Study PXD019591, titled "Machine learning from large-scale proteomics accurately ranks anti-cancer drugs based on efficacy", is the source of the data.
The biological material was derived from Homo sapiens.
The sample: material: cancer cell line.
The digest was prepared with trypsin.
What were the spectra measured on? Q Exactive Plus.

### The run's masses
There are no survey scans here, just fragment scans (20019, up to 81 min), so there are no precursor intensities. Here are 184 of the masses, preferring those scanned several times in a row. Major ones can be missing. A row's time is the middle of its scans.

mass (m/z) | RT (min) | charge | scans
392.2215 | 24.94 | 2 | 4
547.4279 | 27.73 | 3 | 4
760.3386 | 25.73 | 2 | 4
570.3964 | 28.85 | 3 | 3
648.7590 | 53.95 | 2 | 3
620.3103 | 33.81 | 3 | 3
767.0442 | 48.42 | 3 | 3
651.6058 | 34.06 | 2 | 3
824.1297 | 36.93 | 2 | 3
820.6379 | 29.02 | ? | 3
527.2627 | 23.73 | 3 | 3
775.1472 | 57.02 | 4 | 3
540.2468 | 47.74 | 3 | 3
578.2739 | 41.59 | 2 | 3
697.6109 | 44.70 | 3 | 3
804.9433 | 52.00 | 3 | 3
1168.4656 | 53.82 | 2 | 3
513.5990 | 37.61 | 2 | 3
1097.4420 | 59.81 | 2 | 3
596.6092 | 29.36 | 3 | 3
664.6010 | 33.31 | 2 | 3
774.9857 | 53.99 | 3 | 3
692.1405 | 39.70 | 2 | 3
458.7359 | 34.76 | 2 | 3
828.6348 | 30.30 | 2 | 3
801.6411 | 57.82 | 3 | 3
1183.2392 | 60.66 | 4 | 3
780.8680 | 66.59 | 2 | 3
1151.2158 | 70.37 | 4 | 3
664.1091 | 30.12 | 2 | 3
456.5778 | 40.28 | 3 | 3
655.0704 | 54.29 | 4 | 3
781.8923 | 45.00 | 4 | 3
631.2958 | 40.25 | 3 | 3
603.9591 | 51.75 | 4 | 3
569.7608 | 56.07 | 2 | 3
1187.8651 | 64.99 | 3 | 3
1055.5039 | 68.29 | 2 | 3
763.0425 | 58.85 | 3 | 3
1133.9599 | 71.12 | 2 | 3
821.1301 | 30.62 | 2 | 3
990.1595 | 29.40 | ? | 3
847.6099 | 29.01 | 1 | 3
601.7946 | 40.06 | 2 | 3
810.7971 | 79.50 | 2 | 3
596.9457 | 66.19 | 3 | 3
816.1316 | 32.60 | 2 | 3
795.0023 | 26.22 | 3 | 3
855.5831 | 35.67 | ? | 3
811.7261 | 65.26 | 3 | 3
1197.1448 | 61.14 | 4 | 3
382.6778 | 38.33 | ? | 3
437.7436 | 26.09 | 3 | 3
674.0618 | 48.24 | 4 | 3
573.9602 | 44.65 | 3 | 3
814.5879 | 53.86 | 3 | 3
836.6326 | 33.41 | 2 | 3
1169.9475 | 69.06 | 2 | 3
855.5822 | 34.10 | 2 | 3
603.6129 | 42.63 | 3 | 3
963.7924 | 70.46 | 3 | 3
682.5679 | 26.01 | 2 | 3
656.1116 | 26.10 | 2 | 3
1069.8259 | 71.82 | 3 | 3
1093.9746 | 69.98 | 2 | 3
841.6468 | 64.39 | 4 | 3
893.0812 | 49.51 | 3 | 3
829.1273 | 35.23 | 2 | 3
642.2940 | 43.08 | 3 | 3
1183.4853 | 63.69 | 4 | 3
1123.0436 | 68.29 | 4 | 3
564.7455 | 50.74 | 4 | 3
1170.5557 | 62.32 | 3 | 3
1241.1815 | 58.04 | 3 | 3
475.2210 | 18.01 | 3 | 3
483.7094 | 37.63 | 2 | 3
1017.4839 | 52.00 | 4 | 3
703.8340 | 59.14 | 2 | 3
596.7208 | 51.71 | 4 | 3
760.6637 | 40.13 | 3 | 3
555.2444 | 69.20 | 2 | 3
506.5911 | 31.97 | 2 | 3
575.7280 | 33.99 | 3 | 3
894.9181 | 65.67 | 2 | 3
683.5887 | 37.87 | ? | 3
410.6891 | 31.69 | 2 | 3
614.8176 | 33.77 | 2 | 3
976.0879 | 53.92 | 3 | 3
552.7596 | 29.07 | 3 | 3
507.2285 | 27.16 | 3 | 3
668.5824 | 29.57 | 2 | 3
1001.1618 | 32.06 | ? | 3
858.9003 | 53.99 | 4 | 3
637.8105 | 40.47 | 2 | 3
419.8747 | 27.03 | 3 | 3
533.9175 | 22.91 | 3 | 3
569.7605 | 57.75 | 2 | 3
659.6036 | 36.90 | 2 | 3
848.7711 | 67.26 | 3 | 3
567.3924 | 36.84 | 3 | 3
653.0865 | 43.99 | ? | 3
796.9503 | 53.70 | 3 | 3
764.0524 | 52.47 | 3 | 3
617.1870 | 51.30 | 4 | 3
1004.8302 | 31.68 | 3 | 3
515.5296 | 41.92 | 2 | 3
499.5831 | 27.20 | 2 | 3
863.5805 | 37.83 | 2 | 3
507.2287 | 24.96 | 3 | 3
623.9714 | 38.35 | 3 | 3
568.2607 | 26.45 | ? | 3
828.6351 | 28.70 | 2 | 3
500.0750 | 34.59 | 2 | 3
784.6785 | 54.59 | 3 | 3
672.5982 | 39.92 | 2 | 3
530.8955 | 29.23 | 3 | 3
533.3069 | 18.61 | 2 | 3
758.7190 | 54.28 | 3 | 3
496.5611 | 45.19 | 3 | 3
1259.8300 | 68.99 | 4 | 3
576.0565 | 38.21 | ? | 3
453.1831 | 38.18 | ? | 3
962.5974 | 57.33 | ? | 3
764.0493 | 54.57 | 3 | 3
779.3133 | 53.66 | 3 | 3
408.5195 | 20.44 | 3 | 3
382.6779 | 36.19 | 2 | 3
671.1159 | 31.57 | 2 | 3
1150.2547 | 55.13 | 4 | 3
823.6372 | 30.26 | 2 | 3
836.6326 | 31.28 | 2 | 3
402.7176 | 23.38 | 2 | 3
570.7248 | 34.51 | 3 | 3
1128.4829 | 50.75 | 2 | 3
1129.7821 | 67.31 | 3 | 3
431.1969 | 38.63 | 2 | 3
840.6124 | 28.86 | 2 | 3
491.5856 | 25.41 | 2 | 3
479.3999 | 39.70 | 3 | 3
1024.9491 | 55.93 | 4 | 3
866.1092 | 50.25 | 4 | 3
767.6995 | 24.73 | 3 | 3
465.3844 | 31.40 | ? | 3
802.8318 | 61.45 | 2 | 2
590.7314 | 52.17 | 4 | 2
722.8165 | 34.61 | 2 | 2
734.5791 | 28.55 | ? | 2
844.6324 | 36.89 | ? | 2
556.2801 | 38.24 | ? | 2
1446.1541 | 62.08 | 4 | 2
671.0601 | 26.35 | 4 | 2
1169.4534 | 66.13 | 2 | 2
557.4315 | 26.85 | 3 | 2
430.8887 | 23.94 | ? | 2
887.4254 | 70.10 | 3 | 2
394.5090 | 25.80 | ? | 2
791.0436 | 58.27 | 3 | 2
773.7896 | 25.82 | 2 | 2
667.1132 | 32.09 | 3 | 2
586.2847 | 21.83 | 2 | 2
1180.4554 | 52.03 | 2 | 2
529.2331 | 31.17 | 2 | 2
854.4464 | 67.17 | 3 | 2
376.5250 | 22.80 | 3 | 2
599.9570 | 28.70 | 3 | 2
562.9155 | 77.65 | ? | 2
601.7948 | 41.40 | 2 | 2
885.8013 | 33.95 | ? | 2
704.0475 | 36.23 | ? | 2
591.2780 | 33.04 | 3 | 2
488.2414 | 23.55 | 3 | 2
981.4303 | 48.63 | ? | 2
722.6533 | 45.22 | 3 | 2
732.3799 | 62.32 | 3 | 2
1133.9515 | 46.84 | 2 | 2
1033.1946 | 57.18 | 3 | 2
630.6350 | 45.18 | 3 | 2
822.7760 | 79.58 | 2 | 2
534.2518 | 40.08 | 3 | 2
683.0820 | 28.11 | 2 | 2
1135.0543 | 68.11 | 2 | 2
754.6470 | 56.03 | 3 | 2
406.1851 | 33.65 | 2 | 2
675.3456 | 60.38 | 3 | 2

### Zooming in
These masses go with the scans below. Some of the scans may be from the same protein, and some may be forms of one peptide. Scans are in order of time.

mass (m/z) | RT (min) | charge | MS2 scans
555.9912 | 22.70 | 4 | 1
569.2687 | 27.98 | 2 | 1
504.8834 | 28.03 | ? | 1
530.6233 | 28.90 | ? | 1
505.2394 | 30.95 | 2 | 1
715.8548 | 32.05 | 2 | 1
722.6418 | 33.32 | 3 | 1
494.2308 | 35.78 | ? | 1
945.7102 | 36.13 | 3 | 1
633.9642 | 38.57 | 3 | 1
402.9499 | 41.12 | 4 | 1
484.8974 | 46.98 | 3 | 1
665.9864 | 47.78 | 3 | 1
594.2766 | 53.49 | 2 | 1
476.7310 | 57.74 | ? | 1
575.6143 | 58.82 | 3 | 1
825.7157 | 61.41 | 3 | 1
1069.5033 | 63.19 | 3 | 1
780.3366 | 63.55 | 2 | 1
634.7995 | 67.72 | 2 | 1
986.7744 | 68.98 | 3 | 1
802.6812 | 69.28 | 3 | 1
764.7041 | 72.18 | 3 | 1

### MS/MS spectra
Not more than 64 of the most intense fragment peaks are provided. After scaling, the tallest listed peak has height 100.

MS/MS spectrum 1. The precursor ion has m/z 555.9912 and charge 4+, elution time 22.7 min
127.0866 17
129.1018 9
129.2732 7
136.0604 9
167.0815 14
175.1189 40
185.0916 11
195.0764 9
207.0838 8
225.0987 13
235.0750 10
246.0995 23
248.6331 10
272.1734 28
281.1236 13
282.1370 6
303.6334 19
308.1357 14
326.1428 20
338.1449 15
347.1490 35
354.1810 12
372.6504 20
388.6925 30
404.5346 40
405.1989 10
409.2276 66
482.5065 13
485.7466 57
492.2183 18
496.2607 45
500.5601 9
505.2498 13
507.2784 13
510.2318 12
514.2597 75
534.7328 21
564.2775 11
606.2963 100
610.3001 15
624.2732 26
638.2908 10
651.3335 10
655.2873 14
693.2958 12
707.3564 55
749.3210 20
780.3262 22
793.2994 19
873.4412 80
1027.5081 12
Possible sequences:
* HSTPSNSSNPSGPPS(+79.97)PNSPHR	0.99
From: Serine/threonine-protein kinase MRCK beta (CDC42BPB, Q9Y5S2)
Interpreted peaks:
175.1189: y1
409.2276: y3
496.2607: y4
248.6331: y4 2+
610.3001: y5
707.3564: y6
354.1810: y6 2+
534.7328: y9 2+
655.2873: y12 2+
225.0987: b2
326.1428: b3
510.2318: b5
624.2732: b6
388.6925: y7-H3PO4 2+
873.4412: y8-H3PO4
485.7466: y9-H3PO4 2+
1027.5081: y10-H3PO4
514.2597: y10-H3PO4 2+
606.2963: y12-H3PO4 2+
207.0838: b2-H2O
308.1357: b3-H2O
492.2183: b5-H2O
303.6334: b6-H2O 2+
693.2958: b7-H2O
347.1490: b7-H2O 2+
780.3262: b8-H2O
167.0815: int(PS-H2O)
185.0916: int(PS)

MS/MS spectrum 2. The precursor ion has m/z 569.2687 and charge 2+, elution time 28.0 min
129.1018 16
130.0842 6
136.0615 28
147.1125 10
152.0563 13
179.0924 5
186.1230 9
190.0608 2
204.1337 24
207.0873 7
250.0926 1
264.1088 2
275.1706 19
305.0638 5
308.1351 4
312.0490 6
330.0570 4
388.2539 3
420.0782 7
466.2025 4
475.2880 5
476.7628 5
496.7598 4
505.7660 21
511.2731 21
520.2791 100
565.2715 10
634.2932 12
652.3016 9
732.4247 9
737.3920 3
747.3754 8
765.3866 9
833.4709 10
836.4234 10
Possible sequences:
* S(+79.97)HTSAVSIAGK	0.99
From: Echinoderm microtubule-associated protein-like 4 (EML4, Q9HC35)
Interpreted peaks:
147.1125: y1
204.1337: y2
275.1706: y3
388.2539: y4
475.2880: y5
732.4247: y8
833.4709: y9
305.0638: b2
129.1018: y1-H2O
130.0842: y1-NH3
186.1230: y2-H2O
476.7628: y10-H2O 2+
207.0873: b2-H3PO4
308.1351: b3-H3PO4
466.2025: b5-H3PO4
565.2715: b6-H3PO4
652.3016: b7-H3PO4
765.3866: b8-H3PO4
836.4234: b9-H3PO4
520.2791: precursor-H3PO4 2+

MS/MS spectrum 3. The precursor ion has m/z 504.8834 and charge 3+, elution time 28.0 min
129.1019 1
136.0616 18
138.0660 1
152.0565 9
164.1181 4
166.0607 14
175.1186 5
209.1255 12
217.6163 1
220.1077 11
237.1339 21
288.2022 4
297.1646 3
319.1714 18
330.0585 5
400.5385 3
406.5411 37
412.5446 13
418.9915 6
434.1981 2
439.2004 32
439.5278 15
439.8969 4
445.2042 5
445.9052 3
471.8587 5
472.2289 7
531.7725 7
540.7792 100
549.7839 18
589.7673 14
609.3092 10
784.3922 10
Possible sequences:
* VHAS(+79.97)RPAS(+79.97)LDSGR	0.90
From: Girdin (CCDC88A, Q3V6T2)
Interpreted peaks:
175.1186: y1
319.1714: y3
434.1981: y4
471.8587: y12 3+
237.1339: b2
784.3922: y8-H3PO4
589.7673: y11-H3PO4 2+
472.2289: precursor-H3PO4 3+

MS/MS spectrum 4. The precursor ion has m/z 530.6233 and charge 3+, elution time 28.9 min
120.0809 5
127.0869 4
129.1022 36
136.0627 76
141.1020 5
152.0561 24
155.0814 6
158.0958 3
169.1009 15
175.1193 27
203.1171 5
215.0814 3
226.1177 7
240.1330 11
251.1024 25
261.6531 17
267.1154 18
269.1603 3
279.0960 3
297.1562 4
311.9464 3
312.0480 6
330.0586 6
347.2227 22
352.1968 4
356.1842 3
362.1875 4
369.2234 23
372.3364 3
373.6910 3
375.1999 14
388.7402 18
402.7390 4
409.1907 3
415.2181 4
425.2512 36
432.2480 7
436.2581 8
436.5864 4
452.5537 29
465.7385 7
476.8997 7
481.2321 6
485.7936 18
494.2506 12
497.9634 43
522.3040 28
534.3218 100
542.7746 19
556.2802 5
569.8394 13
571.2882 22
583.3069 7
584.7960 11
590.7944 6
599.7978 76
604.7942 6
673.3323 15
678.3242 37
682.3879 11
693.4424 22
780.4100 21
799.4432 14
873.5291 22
Possible sequences:
* KGPAAPPPT(+79.97)PVKPPR	0.99
From: Caveolae-associated protein 3 (CAVIN3, Q969G5)
Interpreted peaks:
175.1193: y1
369.2234: y3
693.4424: y6
347.2227: y6 2+
583.3069: y10 2+
425.2512: b5
522.3040: b6
261.6531: b6 2+
352.1968: y3-NH3
388.7402: y7-H3PO4 2+
873.5291: y8-H3PO4
485.7936: y9-H3PO4 2+
534.3218: y10-H3PO4 2+
569.8394: y11-H3PO4 2+
682.3879: y14-H3PO4 2+
799.4432: b9-H3PO4
497.9634: precursor-H3PO4 3+
127.0869: int(GP-CO)
155.0814: int(GP)
226.1177: int(GPA)
240.1330: int(PAA)
297.1562: int(GPAA)

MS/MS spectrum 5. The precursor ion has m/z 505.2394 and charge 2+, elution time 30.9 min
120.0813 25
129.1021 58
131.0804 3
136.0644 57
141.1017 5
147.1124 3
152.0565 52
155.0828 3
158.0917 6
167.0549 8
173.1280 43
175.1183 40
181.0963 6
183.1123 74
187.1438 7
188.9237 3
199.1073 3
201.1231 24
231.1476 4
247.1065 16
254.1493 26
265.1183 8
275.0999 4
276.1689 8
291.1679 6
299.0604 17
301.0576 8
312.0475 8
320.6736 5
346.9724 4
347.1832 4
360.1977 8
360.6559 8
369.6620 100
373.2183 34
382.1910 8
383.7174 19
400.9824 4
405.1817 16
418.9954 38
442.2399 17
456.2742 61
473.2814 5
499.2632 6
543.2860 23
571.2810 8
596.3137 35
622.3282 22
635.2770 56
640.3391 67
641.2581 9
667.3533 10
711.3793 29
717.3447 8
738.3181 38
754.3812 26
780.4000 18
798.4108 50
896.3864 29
Possible sequences:
* ISAPTS(+79.97)PTR	0.98
From: Mitochondrial dynamics protein MIEF1 (MIEF1, Q9NQG6)
Interpreted peaks:
175.1183: y1
276.1689: y2
373.2183: y3
641.2581: y5
738.3181: y6
369.6620: y6 2+
405.1817: y7 2+
896.3864: y8
201.1231: b2
158.0917: y1-NH3
442.2399: y4-H3PO4
543.2860: y5-H3PO4
640.3391: y6-H3PO4
320.6736: y6-H3PO4 2+
360.6559: y6-H2O 2+
711.3793: y7-H3PO4
798.4108: y8-H3PO4
183.1123: b2-H2O
254.1493: b3-H2O
173.1280: a2
181.0963: int(PT-H2O)
199.1073: int(PT)

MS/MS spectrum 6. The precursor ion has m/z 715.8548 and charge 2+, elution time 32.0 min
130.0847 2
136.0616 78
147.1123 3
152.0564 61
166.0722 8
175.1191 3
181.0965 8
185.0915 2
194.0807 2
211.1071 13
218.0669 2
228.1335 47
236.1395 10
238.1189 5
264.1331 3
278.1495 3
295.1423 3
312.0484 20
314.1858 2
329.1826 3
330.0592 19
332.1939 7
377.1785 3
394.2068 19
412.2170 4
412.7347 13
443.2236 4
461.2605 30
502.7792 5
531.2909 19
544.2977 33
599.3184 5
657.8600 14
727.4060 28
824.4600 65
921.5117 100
Possible sequences:
* VQTT(+79.97)PPPAVQGQK	0.98
From: AP2-associated protein kinase 1 (AAK1, Q2M2I8)
Interpreted peaks:
147.1123: y1
332.1939: y3
727.4060: y7
824.4600: y8
412.7347: y8 2+
921.5117: y9
461.2605: y9 2+
228.1335: b2
329.1826: b3
130.0847: y1-NH3
443.2236: y4-NH3
502.7792: y10-H3PO4 2+
211.1071: b2-NH3
412.2170: b4-H3PO4

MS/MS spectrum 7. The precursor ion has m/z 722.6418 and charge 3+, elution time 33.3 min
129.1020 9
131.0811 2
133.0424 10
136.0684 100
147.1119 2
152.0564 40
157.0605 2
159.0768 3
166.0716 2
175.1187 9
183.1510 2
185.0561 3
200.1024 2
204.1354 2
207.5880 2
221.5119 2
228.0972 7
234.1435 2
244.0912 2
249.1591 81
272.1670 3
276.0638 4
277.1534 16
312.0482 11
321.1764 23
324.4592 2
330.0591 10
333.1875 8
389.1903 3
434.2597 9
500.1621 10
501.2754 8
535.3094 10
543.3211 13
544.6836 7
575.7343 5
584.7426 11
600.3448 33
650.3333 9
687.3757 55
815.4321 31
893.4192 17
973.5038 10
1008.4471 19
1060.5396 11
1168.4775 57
Possible sequences:
* RYSGDSDS(+79.97)SASSAQSGPLGTR	0.25
* RYSGDSDSS(+79.97)ASSAQSGPLGTR	0.20
* RYSGDS(+79.97)DSSASSAQSGPLGTR	0.20
* RYS(+79.97)GDSDSSASSAQSGPLGTR	0.15
Too few site-determining ions to place the modification firmly.
From: GAS2-like protein 1 (GAS2L1, Q99501)
Interpreted peaks for the leading candidate:
175.1187: y1
333.1875: y3
543.3211: y5
272.1670: y5 2+
600.3448: y6
687.3757: y7
815.4321: y8
973.5038: y10
1060.5396: y11
389.1903: b3-H2O
544.6836: b10-H2O 2+

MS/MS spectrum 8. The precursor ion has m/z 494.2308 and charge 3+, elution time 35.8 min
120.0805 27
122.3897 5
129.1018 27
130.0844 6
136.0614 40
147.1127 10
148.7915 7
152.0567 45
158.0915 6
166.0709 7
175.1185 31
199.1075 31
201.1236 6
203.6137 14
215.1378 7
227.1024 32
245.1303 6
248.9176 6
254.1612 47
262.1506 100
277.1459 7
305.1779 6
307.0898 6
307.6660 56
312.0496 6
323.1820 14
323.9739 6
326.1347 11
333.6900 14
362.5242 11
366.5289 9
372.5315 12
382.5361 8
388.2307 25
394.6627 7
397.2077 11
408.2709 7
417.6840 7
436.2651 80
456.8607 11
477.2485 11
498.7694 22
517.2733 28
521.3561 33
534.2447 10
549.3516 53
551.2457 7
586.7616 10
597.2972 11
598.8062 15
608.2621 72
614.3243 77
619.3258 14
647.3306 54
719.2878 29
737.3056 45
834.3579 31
Possible sequences:
* RPS(+79.97)ILPEGSSDSR	0.99
From: Rho guanine nucleotide exchange factor 5 (ARHGEF5, Q12774)
Interpreted peaks:
175.1185: y1
262.1506: y2
551.2457: y5
608.2621: y6
737.3056: y7
834.3579: y8
417.6840: y8 2+
254.1612: b2
534.2447: b4
647.3306: b5
158.0915: y1-NH3
719.2878: y7-H2O
323.1820: b3-H3PO4
436.2651: b4-H3PO4
549.3516: b5-H3PO4
388.2307: b7-H3PO4 2+
199.1075: int(PE-CO)
227.1024: int(PE)
397.2077: int(LPEG)

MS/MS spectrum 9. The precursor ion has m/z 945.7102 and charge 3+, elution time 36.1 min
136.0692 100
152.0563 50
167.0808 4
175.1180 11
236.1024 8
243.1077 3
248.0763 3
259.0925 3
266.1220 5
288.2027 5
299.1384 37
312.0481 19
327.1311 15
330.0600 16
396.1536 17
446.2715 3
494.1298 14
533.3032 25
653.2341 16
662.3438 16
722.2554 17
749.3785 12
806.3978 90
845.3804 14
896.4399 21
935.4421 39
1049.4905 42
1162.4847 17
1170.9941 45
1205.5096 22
Possible sequences:
* YYS(+79.97)PC(+57.02)EEHPAETNQNEGSESGTIR	0.98
From: Rho guanine nucleotide exchange factor 5 (ARHGEF5, Q12774)
Interpreted peaks:
175.1180: y1
288.2027: y2
446.2715: y4
533.3032: y5
662.3438: y6
749.3785: y7
806.3978: y8
935.4421: y9
1049.4905: y10
845.3804: y16 2+
327.1311: b2
494.1298: b3
722.2554: b11 2+
1162.4847: y21-H2O 2+
396.1536: b3-H3PO4
653.2341: b5-H3PO4
299.1384: a2
243.1077: int(NQ)
259.0925: int(EE)

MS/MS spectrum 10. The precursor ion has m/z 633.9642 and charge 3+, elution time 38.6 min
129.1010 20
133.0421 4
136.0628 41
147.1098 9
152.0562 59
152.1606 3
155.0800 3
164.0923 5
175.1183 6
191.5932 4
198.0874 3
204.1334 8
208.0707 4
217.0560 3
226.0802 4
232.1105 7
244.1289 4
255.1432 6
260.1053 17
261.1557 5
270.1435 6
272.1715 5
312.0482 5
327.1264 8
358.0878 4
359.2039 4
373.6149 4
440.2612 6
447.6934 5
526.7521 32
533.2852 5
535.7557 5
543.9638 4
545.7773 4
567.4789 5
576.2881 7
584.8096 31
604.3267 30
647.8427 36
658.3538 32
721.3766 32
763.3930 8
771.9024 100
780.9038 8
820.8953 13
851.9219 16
Possible sequences:
* VC(+57.02)TFSPQRVS(+79.97)PTTSPR	0.90
From: GAS2-like protein 1 (GAS2L1, Q99501)
Interpreted peaks:
175.1183: y1
272.1715: y2
359.2039: y3
658.3538: y6
820.8953: y14 2+
260.1053: b2
255.1432: y2-NH3
604.3267: y11-H3PO4 2+
647.8427: y12-H3PO4 2+
721.3766: y13-H3PO4 2+
771.9024: y14-H3PO4 2+
851.9219: y15-H3PO4 2+
232.1105: a2
133.0421: C(cam) immonium

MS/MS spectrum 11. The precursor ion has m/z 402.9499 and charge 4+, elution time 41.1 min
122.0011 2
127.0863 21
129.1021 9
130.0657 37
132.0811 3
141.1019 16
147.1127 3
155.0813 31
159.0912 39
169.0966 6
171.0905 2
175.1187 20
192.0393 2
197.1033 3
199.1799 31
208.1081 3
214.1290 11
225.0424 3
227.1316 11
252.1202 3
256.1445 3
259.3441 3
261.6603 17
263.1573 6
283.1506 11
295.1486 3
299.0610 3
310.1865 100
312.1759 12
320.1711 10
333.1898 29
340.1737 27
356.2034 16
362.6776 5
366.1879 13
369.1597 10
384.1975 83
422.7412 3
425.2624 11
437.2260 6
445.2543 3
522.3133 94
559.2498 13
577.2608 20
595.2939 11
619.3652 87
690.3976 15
Possible sequences:
* RGST(+79.97)PWGPAPPLHR	0.55
* RGS(+79.97)TPWGPAPPLHR	0.45
Too few site-determining ions to place the modification firmly.
From: GTP-binding protein RAD (RRAD, P55042)
Interpreted peaks for the leading candidate:
175.1187: y1
312.1759: y2
425.2624: y3
522.3133: y4
261.6603: y4 2+
619.3652: y5
310.1865: y5 2+
690.3976: y6
263.1573: y7 3+
422.7412: y8 2+
214.1290: b2
295.1486: y2-NH3
197.1033: b2-NH3
283.1506: b3-H2O
384.1975: b4-H3PO4
362.6776: b7-H3PO4 2+
127.0863: int(GP-CO)
141.1019: int(PA-CO)
155.0813: int(GP)
169.0966: int(PA)
445.2543: int(PPLH)
159.0912: W immonium

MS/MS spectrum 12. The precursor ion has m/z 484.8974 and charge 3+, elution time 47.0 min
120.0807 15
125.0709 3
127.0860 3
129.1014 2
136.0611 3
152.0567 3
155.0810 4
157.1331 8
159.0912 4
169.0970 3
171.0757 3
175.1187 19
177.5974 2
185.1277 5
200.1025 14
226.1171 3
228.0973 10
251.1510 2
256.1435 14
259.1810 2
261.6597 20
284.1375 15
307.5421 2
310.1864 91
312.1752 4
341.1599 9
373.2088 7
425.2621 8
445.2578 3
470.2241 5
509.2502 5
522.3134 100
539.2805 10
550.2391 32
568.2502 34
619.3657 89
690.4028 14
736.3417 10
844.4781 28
Possible sequences:
* GST(+79.97)PWGPAPPLHR	0.65
* GS(+79.97)TPWGPAPPLHR	0.35
Too few site-determining ions to place the modification firmly.
From: GTP-binding protein RAD (RRAD, P55042)
Interpreted peaks for the leading candidate:
175.1187: y1
312.1752: y2
425.2621: y3
522.3134: y4
261.6597: y4 2+
619.3657: y5
310.1864: y5 2+
690.4028: y6
844.4781: y8
228.0973: b3-H3PO4
568.2502: b6-H3PO4
736.3417: b8-H3PO4
127.0860: int(GP-CO)
155.0810: int(GP)
169.0970: int(PA)
226.1171: int(GPA)
251.1510: int(LH)
256.1435: int(PW-CO)
284.1375: int(PW)
341.1599: int(PWG)
445.2578: int(PPLH)
509.2502: int(PWGPA)
159.0912: W immonium

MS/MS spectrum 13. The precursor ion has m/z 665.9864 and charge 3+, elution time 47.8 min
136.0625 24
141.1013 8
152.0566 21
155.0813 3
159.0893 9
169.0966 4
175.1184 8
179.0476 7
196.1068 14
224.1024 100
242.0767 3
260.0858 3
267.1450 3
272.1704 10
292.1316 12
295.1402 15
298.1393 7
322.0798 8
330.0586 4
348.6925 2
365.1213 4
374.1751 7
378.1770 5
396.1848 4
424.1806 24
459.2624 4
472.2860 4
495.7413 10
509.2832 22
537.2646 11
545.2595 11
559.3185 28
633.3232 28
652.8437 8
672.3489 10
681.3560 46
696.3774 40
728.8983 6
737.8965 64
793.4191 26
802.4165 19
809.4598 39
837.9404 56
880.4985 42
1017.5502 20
Possible sequences:
* S(+79.97)GPAELGTWHALHSVTPR	0.99
From: GAS2-like protein 1 (GAS2L1, Q99501)
Interpreted peaks:
175.1184: y1
272.1704: y2
472.2860: y4
559.3185: y5
696.3774: y6
348.6925: y6 2+
809.4598: y7
880.4985: y8
1017.5502: y9
509.2832: y9 2+
652.8437: y11 2+
681.3560: y12 2+
737.8965: y13 2+
802.4165: y14 2+
837.9404: y15 2+
322.0798: b3
672.3489: y12-H2O 2+
728.8983: y13-H2O 2+
793.4191: y14-H2O 2+
224.1024: b3-H3PO4
295.1402: b4-H3PO4
424.1806: b5-H3PO4
537.2646: b6-H3PO4
545.2595: b11-H3PO4 2+
633.3232: precursor-H3PO4 3+
141.1013: int(PA-CO)
155.0813: int(GP)
169.0966: int(PA)
298.1393: int(PAE)
159.0893: W immonium

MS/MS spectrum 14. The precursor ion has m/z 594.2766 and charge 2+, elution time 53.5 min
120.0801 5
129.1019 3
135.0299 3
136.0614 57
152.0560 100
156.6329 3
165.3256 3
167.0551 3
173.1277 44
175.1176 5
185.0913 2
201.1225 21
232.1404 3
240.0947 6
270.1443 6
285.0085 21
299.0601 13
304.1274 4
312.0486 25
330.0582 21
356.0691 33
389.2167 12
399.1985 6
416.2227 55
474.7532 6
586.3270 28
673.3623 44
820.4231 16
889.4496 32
Possible sequences:
* SIS(+79.97)FSGLPSGR	0.99
From: mRNA decay activator protein ZFP36 (ZFP36, P26651)
Interpreted peaks:
175.1176: y1
232.1404: y2
416.2227: y4
586.3270: y6
673.3623: y7
820.4231: y8
201.1225: b2
399.1985: y4-NH3
889.4496: y9-H3PO4
270.1443: b3-H3PO4
173.1277: a2
185.0913: int(PS)
120.0801: F immonium

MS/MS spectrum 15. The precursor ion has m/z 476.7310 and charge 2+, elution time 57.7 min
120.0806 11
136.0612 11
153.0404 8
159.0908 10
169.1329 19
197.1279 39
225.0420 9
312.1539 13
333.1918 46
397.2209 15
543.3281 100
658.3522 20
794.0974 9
Possible sequences:
* T(+79.97)LDPLWK	0.98
From: Serine/threonine-protein kinase MRCK beta (CDC42BPB, Q9Y5S2)
Interpreted peaks:
333.1918: y2
543.3281: y4
658.3522: y5
197.1279: b2-H3PO4
312.1539: b3-H3PO4
397.2209: int(PLW)
159.0908: W immonium

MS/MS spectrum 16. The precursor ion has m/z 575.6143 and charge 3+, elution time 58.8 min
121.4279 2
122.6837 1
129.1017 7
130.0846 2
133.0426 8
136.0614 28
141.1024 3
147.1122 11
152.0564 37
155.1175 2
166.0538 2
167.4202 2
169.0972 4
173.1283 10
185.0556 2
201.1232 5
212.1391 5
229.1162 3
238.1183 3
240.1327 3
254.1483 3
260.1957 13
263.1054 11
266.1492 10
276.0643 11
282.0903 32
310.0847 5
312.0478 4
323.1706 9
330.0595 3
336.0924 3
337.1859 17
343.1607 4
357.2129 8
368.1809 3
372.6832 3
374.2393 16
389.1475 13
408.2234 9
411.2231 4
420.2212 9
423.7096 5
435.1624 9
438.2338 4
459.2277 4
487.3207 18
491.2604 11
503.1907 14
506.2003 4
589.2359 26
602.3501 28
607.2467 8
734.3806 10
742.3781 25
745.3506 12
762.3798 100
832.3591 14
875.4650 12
Possible sequences:
* APS(+79.97)VATVGSIC(+57.02)DLNLK	0.99
From: Filamin-B (FLNB, O75369)
Interpreted peaks:
147.1122: y1
260.1957: y2
374.2393: y3
487.3207: y4
602.3501: y5
762.3798: y6
875.4650: y7
438.2338: y7 2+
169.0972: b2
336.0924: b3
435.1624: b4
506.2003: b5
607.2467: b6
129.1017: y1-H2O
130.0846: y1-NH3
357.2129: y3-NH3
745.3506: y6-NH3
372.6832: y6-H2O 2+
238.1183: b3-H3PO4
337.1859: b4-H3PO4
408.2234: b5-H3PO4
589.2359: b6-H2O
832.3591: b9-H2O
141.1024: a2
173.1283: int(TV-CO)
201.1232: int(TV)
229.1162: int(DL)
276.0643: int(C(+57.02)D)
343.1607: int(DLN)
389.1475: int(IC(+57.02)D)
503.1907: int(C(+57.02)DLN)
133.0426: C(cam) immonium

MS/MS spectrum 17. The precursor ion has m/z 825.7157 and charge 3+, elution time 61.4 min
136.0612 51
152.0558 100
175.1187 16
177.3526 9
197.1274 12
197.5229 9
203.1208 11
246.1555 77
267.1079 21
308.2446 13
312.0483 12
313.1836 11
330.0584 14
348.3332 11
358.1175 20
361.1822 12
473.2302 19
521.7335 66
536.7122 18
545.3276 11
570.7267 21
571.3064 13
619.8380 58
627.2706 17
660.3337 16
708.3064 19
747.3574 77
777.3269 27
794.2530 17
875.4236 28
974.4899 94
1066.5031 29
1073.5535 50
Possible sequences:
* N(+0.98)GNHVANS(+79.97)PVSIMVVQSEIGDAR	0.70
* NGNHVAN(+0.98)S(+79.97)PVSIMVVQSEIGDAR	0.10
* NGN(+0.98)HVANS(+79.97)PVSIMVVQSEIGDAR	0.10
From: Filamin-B (FLNB, O75369)
Interpreted peaks for the leading candidate:
175.1187: y1
246.1555: y2
361.1822: y3
660.3337: y6
747.3574: y7
875.4236: y8
974.4899: y9
1073.5535: y10
708.3064: b7
777.3269: b8-H3PO4
570.7267: b11-H2O 2+
627.2706: b12-H2O 2+
1066.5031: b21-H3PO4 2+
197.1274: int(PV)

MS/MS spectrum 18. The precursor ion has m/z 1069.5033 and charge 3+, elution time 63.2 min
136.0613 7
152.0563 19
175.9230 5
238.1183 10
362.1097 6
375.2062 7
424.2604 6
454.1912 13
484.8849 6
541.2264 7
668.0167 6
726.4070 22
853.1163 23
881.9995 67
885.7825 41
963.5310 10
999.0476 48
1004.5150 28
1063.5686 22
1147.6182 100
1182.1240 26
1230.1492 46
Possible sequences:
* T(+79.97)PDSAPPS(+79.97)PAEAYPITPASVSARPPVAFPR	0.65
* TPDS(+79.97)APPS(+79.97)PAEAYPITPASVSARPPVAFPR	0.20
Too few site-determining ions to place the modification firmly.
From: Rho guanine nucleotide exchange factor 5 (ARHGEF5, Q12774)
Interpreted peaks for the leading candidate:
726.4070: y14 2+
881.9995: y17 2+
963.5310: y18 2+
999.0476: y19 2+
1063.5686: y20 2+
1147.6182: y22 2+
1182.1240: y23-H3PO4 2+
454.1912: b5-H3PO4
362.1097: int(PPS(+79.97))

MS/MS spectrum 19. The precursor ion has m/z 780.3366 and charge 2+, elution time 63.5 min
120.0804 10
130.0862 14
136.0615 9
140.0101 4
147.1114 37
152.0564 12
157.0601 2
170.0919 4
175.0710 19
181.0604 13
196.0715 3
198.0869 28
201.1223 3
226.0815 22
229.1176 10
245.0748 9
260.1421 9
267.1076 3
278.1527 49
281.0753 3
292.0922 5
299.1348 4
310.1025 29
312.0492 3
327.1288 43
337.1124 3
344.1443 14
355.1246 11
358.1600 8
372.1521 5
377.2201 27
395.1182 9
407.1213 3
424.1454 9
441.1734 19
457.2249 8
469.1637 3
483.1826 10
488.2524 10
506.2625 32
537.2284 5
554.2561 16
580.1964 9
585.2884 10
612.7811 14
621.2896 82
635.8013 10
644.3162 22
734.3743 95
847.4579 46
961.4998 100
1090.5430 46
Possible sequences:
* SSS(+79.97)QENLLDEVMK	0.98
From: Girdin (CCDC88A, Q3V6T2)
Interpreted peaks:
147.1114: y1
278.1527: y2
377.2201: y3
506.2625: y4
621.2896: y5
734.3743: y6
847.4579: y7
961.4998: y8
1090.5430: y9
175.0710: b2
130.0862: y1-NH3
260.1421: y2-H2O
488.2524: y4-H2O
644.3162: y11-H3PO4 2+
157.0601: b2-H2O
372.1521: b4-H3PO4
201.1223: int(LD-CO)
229.1176: int(LD)
245.0748: int(DE)
344.1443: int(DEV)
358.1600: int(LDE)
457.2249: int(LDEV)

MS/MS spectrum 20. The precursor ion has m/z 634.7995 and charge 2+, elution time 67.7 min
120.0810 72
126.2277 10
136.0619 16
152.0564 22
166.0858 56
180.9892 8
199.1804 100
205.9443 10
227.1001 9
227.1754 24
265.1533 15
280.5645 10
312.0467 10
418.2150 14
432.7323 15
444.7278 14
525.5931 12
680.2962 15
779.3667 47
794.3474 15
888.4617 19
Possible sequences:
* ILS(+79.97)DVTHSAVF	0.40
* ILSDVTHS(+79.97)AVF	0.20
* ILSDVT(+79.97)HSAVF	0.10
Too few site-determining ions to place the modification firmly.
From: AP2-associated protein kinase 1 (AAK1, Q2M2I8), if the peptide is right
Interpreted peaks for the leading candidate:
166.0858: y1
265.1533: y2
227.1754: b2
418.2150: b8-H3PO4 2+
199.1804: a2
120.0810: F immonium

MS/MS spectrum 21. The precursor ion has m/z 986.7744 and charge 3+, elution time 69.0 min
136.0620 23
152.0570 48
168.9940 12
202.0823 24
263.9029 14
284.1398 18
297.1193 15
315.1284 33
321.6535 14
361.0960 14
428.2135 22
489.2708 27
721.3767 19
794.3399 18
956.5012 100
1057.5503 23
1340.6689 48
Possible sequences:
* SNMTNFLC(+57.02)PSS(+79.97)PTTPWTPELQGPTSK	0.35
* SNMTNFLC(+57.02)PS(+79.97)SPTTPWTPELQGPTSK	0.10
* SNMTNFLC(+57.02)PSSPTT(+79.97)PWTPELQGPTSK	0.05
* SNMT(+79.97)NFLC(+57.02)PSSPTTPWTPELQGPTSK	0.05
Too few site-determining ions to place the modification firmly.
From: Rho guanine nucleotide exchange factor 5 (ARHGEF5, Q12774), if the peptide is right
Interpreted peaks for the leading candidate:
489.2708: y5
956.5012: y9
1057.5503: y10
1340.6689: y12
721.3767: y13 2+
202.0823: b2
284.1398: int(PW)
428.2135: int(ELQG)

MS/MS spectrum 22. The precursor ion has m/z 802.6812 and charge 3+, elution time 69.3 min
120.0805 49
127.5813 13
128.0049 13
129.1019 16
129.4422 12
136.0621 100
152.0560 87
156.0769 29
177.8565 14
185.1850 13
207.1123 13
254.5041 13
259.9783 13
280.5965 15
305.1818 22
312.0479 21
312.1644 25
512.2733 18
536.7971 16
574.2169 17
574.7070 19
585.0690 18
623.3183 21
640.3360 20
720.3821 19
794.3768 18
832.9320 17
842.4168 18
Possible sequences:
* GFS(+79.97)FVAITSDDESQAMQTVGVH	0.25
* GFSFVAITSDDES(+79.97)QAMQTVGVH	0.15
* GFSFVAITS(+79.97)DDESQAMQTVGVH	0.10
* GFSFVAIT(+79.97)SDDESQAMQTVGVH	0.05
Too few site-determining ions to place the modification firmly.
From: Ribosomal protein S6 kinase alpha-3 (RPS6KA3, P51812), if the peptide is right
Interpreted peaks for the leading candidate:
156.0769: y1
312.1644: y3
512.2733: y5
640.3360: y6
842.4168: y8
623.3183: y6-NH3
120.0805: F immonium

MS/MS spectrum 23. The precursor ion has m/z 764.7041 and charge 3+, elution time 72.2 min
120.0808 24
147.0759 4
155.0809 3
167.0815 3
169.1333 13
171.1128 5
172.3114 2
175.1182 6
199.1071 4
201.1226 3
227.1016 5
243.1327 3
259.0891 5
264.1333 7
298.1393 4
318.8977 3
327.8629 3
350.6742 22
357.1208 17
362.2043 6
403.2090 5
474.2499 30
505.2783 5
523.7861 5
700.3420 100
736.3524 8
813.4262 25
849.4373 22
Possible sequences:
* GAS(+79.97)PPISAIEEFSIIPEAPMR	0.65
* GASPPISAIEEFS(+79.97)IIPEAPMR	0.20
* GASPPIS(+79.97)AIEEFSIIPEAPMR	0.05
Too few site-determining ions to place the modification firmly.
From: Rho guanine nucleotide exchange factor 5 (ARHGEF5, Q12774) (or a close relative)
Interpreted peaks for the leading candidate:
175.1182: y1
403.2090: y3
474.2499: y4
700.3420: y6
350.6742: y6 2+
813.4262: y7
505.2783: b6-H3PO4
199.1071: int(PE-CO)
201.1226: int(IS)
227.1016: int(PE)
243.1327: int(IE)
259.0891: int(EE)
298.1393: int(PEA)
120.0808: F immonium

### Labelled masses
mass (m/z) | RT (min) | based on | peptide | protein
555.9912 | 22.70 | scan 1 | HSTPSNSSNPSGPPS(+79.97)PNSPHR | CDC42BPB
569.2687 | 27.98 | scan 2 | S(+79.97)HTSAVSIAGK | EML4
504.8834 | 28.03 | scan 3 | VHAS(+79.97)RPAS(+79.97)LDSGR | CCDC88A
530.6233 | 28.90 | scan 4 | KGPAAPPPT(+79.97)PVKPPR | CAVIN3
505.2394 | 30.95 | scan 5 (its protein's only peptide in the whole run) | ISAPTS(+79.97)PTR | MIEF1 (rests on one peptide)
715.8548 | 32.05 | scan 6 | VQTT(+79.97)PPPAVQGQK | AAK1
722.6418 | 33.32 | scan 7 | RYSGDSDS(+79.97)SASSAQSGPLGTR (site uncertain) | GAS2L1
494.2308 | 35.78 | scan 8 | RPS(+79.97)ILPEGSSDSR | ARHGEF5
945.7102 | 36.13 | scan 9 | YYS(+79.97)PC(+57.02)EEHPAETNQNEGSESGTIR | ARHGEF5
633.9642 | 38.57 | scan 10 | VC(+57.02)TFSPQRVS(+79.97)PTTSPR | GAS2L1
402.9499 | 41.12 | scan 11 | RGST(+79.97)PWGPAPPLHR (site uncertain) | RRAD
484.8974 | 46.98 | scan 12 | GST(+79.97)PWGPAPPLHR (site uncertain) | RRAD
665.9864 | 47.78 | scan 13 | S(+79.97)GPAELGTWHALHSVTPR | GAS2L1
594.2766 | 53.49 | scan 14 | SIS(+79.97)FSGLPSGR | ZFP36
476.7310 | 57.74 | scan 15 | T(+79.97)LDPLWK | CDC42BPB
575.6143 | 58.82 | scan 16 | APS(+79.97)VATVGSIC(+57.02)DLNLK | FLNB
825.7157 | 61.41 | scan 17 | N(+0.98)GNHVANS(+79.97)PVSIMVVQSEIGDAR (uncertain) | FLNB
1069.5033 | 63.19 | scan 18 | T(+79.97)PDSAPPS(+79.97)PAEAYPITPASVSARPPVAFPR (site uncertain) | ARHGEF5
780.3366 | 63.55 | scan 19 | SSS(+79.97)QENLLDEVMK | CCDC88A
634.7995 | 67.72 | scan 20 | ILS(+79.97)DVTHSAVF (only a guess) | AAK1, if the peptide is right
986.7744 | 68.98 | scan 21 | SNMTNFLC(+57.02)PSS(+79.97)PTTPWTPELQGPTSK (only a guess) | ARHGEF5, if the peptide is right
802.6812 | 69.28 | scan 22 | GFS(+79.97)FVAITSDDESQAMQTVGVH (only a guess) | RPS6KA3, if the peptide is right
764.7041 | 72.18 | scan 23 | GAS(+79.97)PPISAIEEFSIIPEAPMR (site uncertain) | ARHGEF5 (or a close relative)

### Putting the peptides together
- Scans 1 and 15: 2 peptides of Serine/threonine-protein kinase MRCK beta (CDC42BPB, Q9Y5S2). These scans cover residues 858-864 and 1676-1696 of its 1711 residues.
- Scans 3 and 19: 2 peptides of Girdin (CCDC88A, Q3V6T2). These scans cover residues 1580-1592 and 1700-1712 of its 1871 residues.
- Scans 7, 10 and 13: 3 peptides of GAS2-like protein 1 (GAS2L1, Q99501). These scans cover residues 288-303, 350-370 and 657-674 of its 681 residues.
- Scans 8, 9, 18 and 23: 4 peptides of Rho guanine nucleotide exchange factor 5 (ARHGEF5, Q12774). These scans cover residues 9-29, 182-205, 514-543 and 1042-1054 of its 1597 residues. 1 of the peptides could also come from a close relative. Scan 21 may belong here too.
- Scans 11 and 12: 2 peptides of GTP-binding protein RAD (RRAD, P55042). These scans cover residues 24-37 of its 308 residues.
- Scans 16 and 17: 2 peptides of Filamin-B (FLNB, O75369). These scans cover residues 1981-2003 and 2105-2120 of its 2602 residues.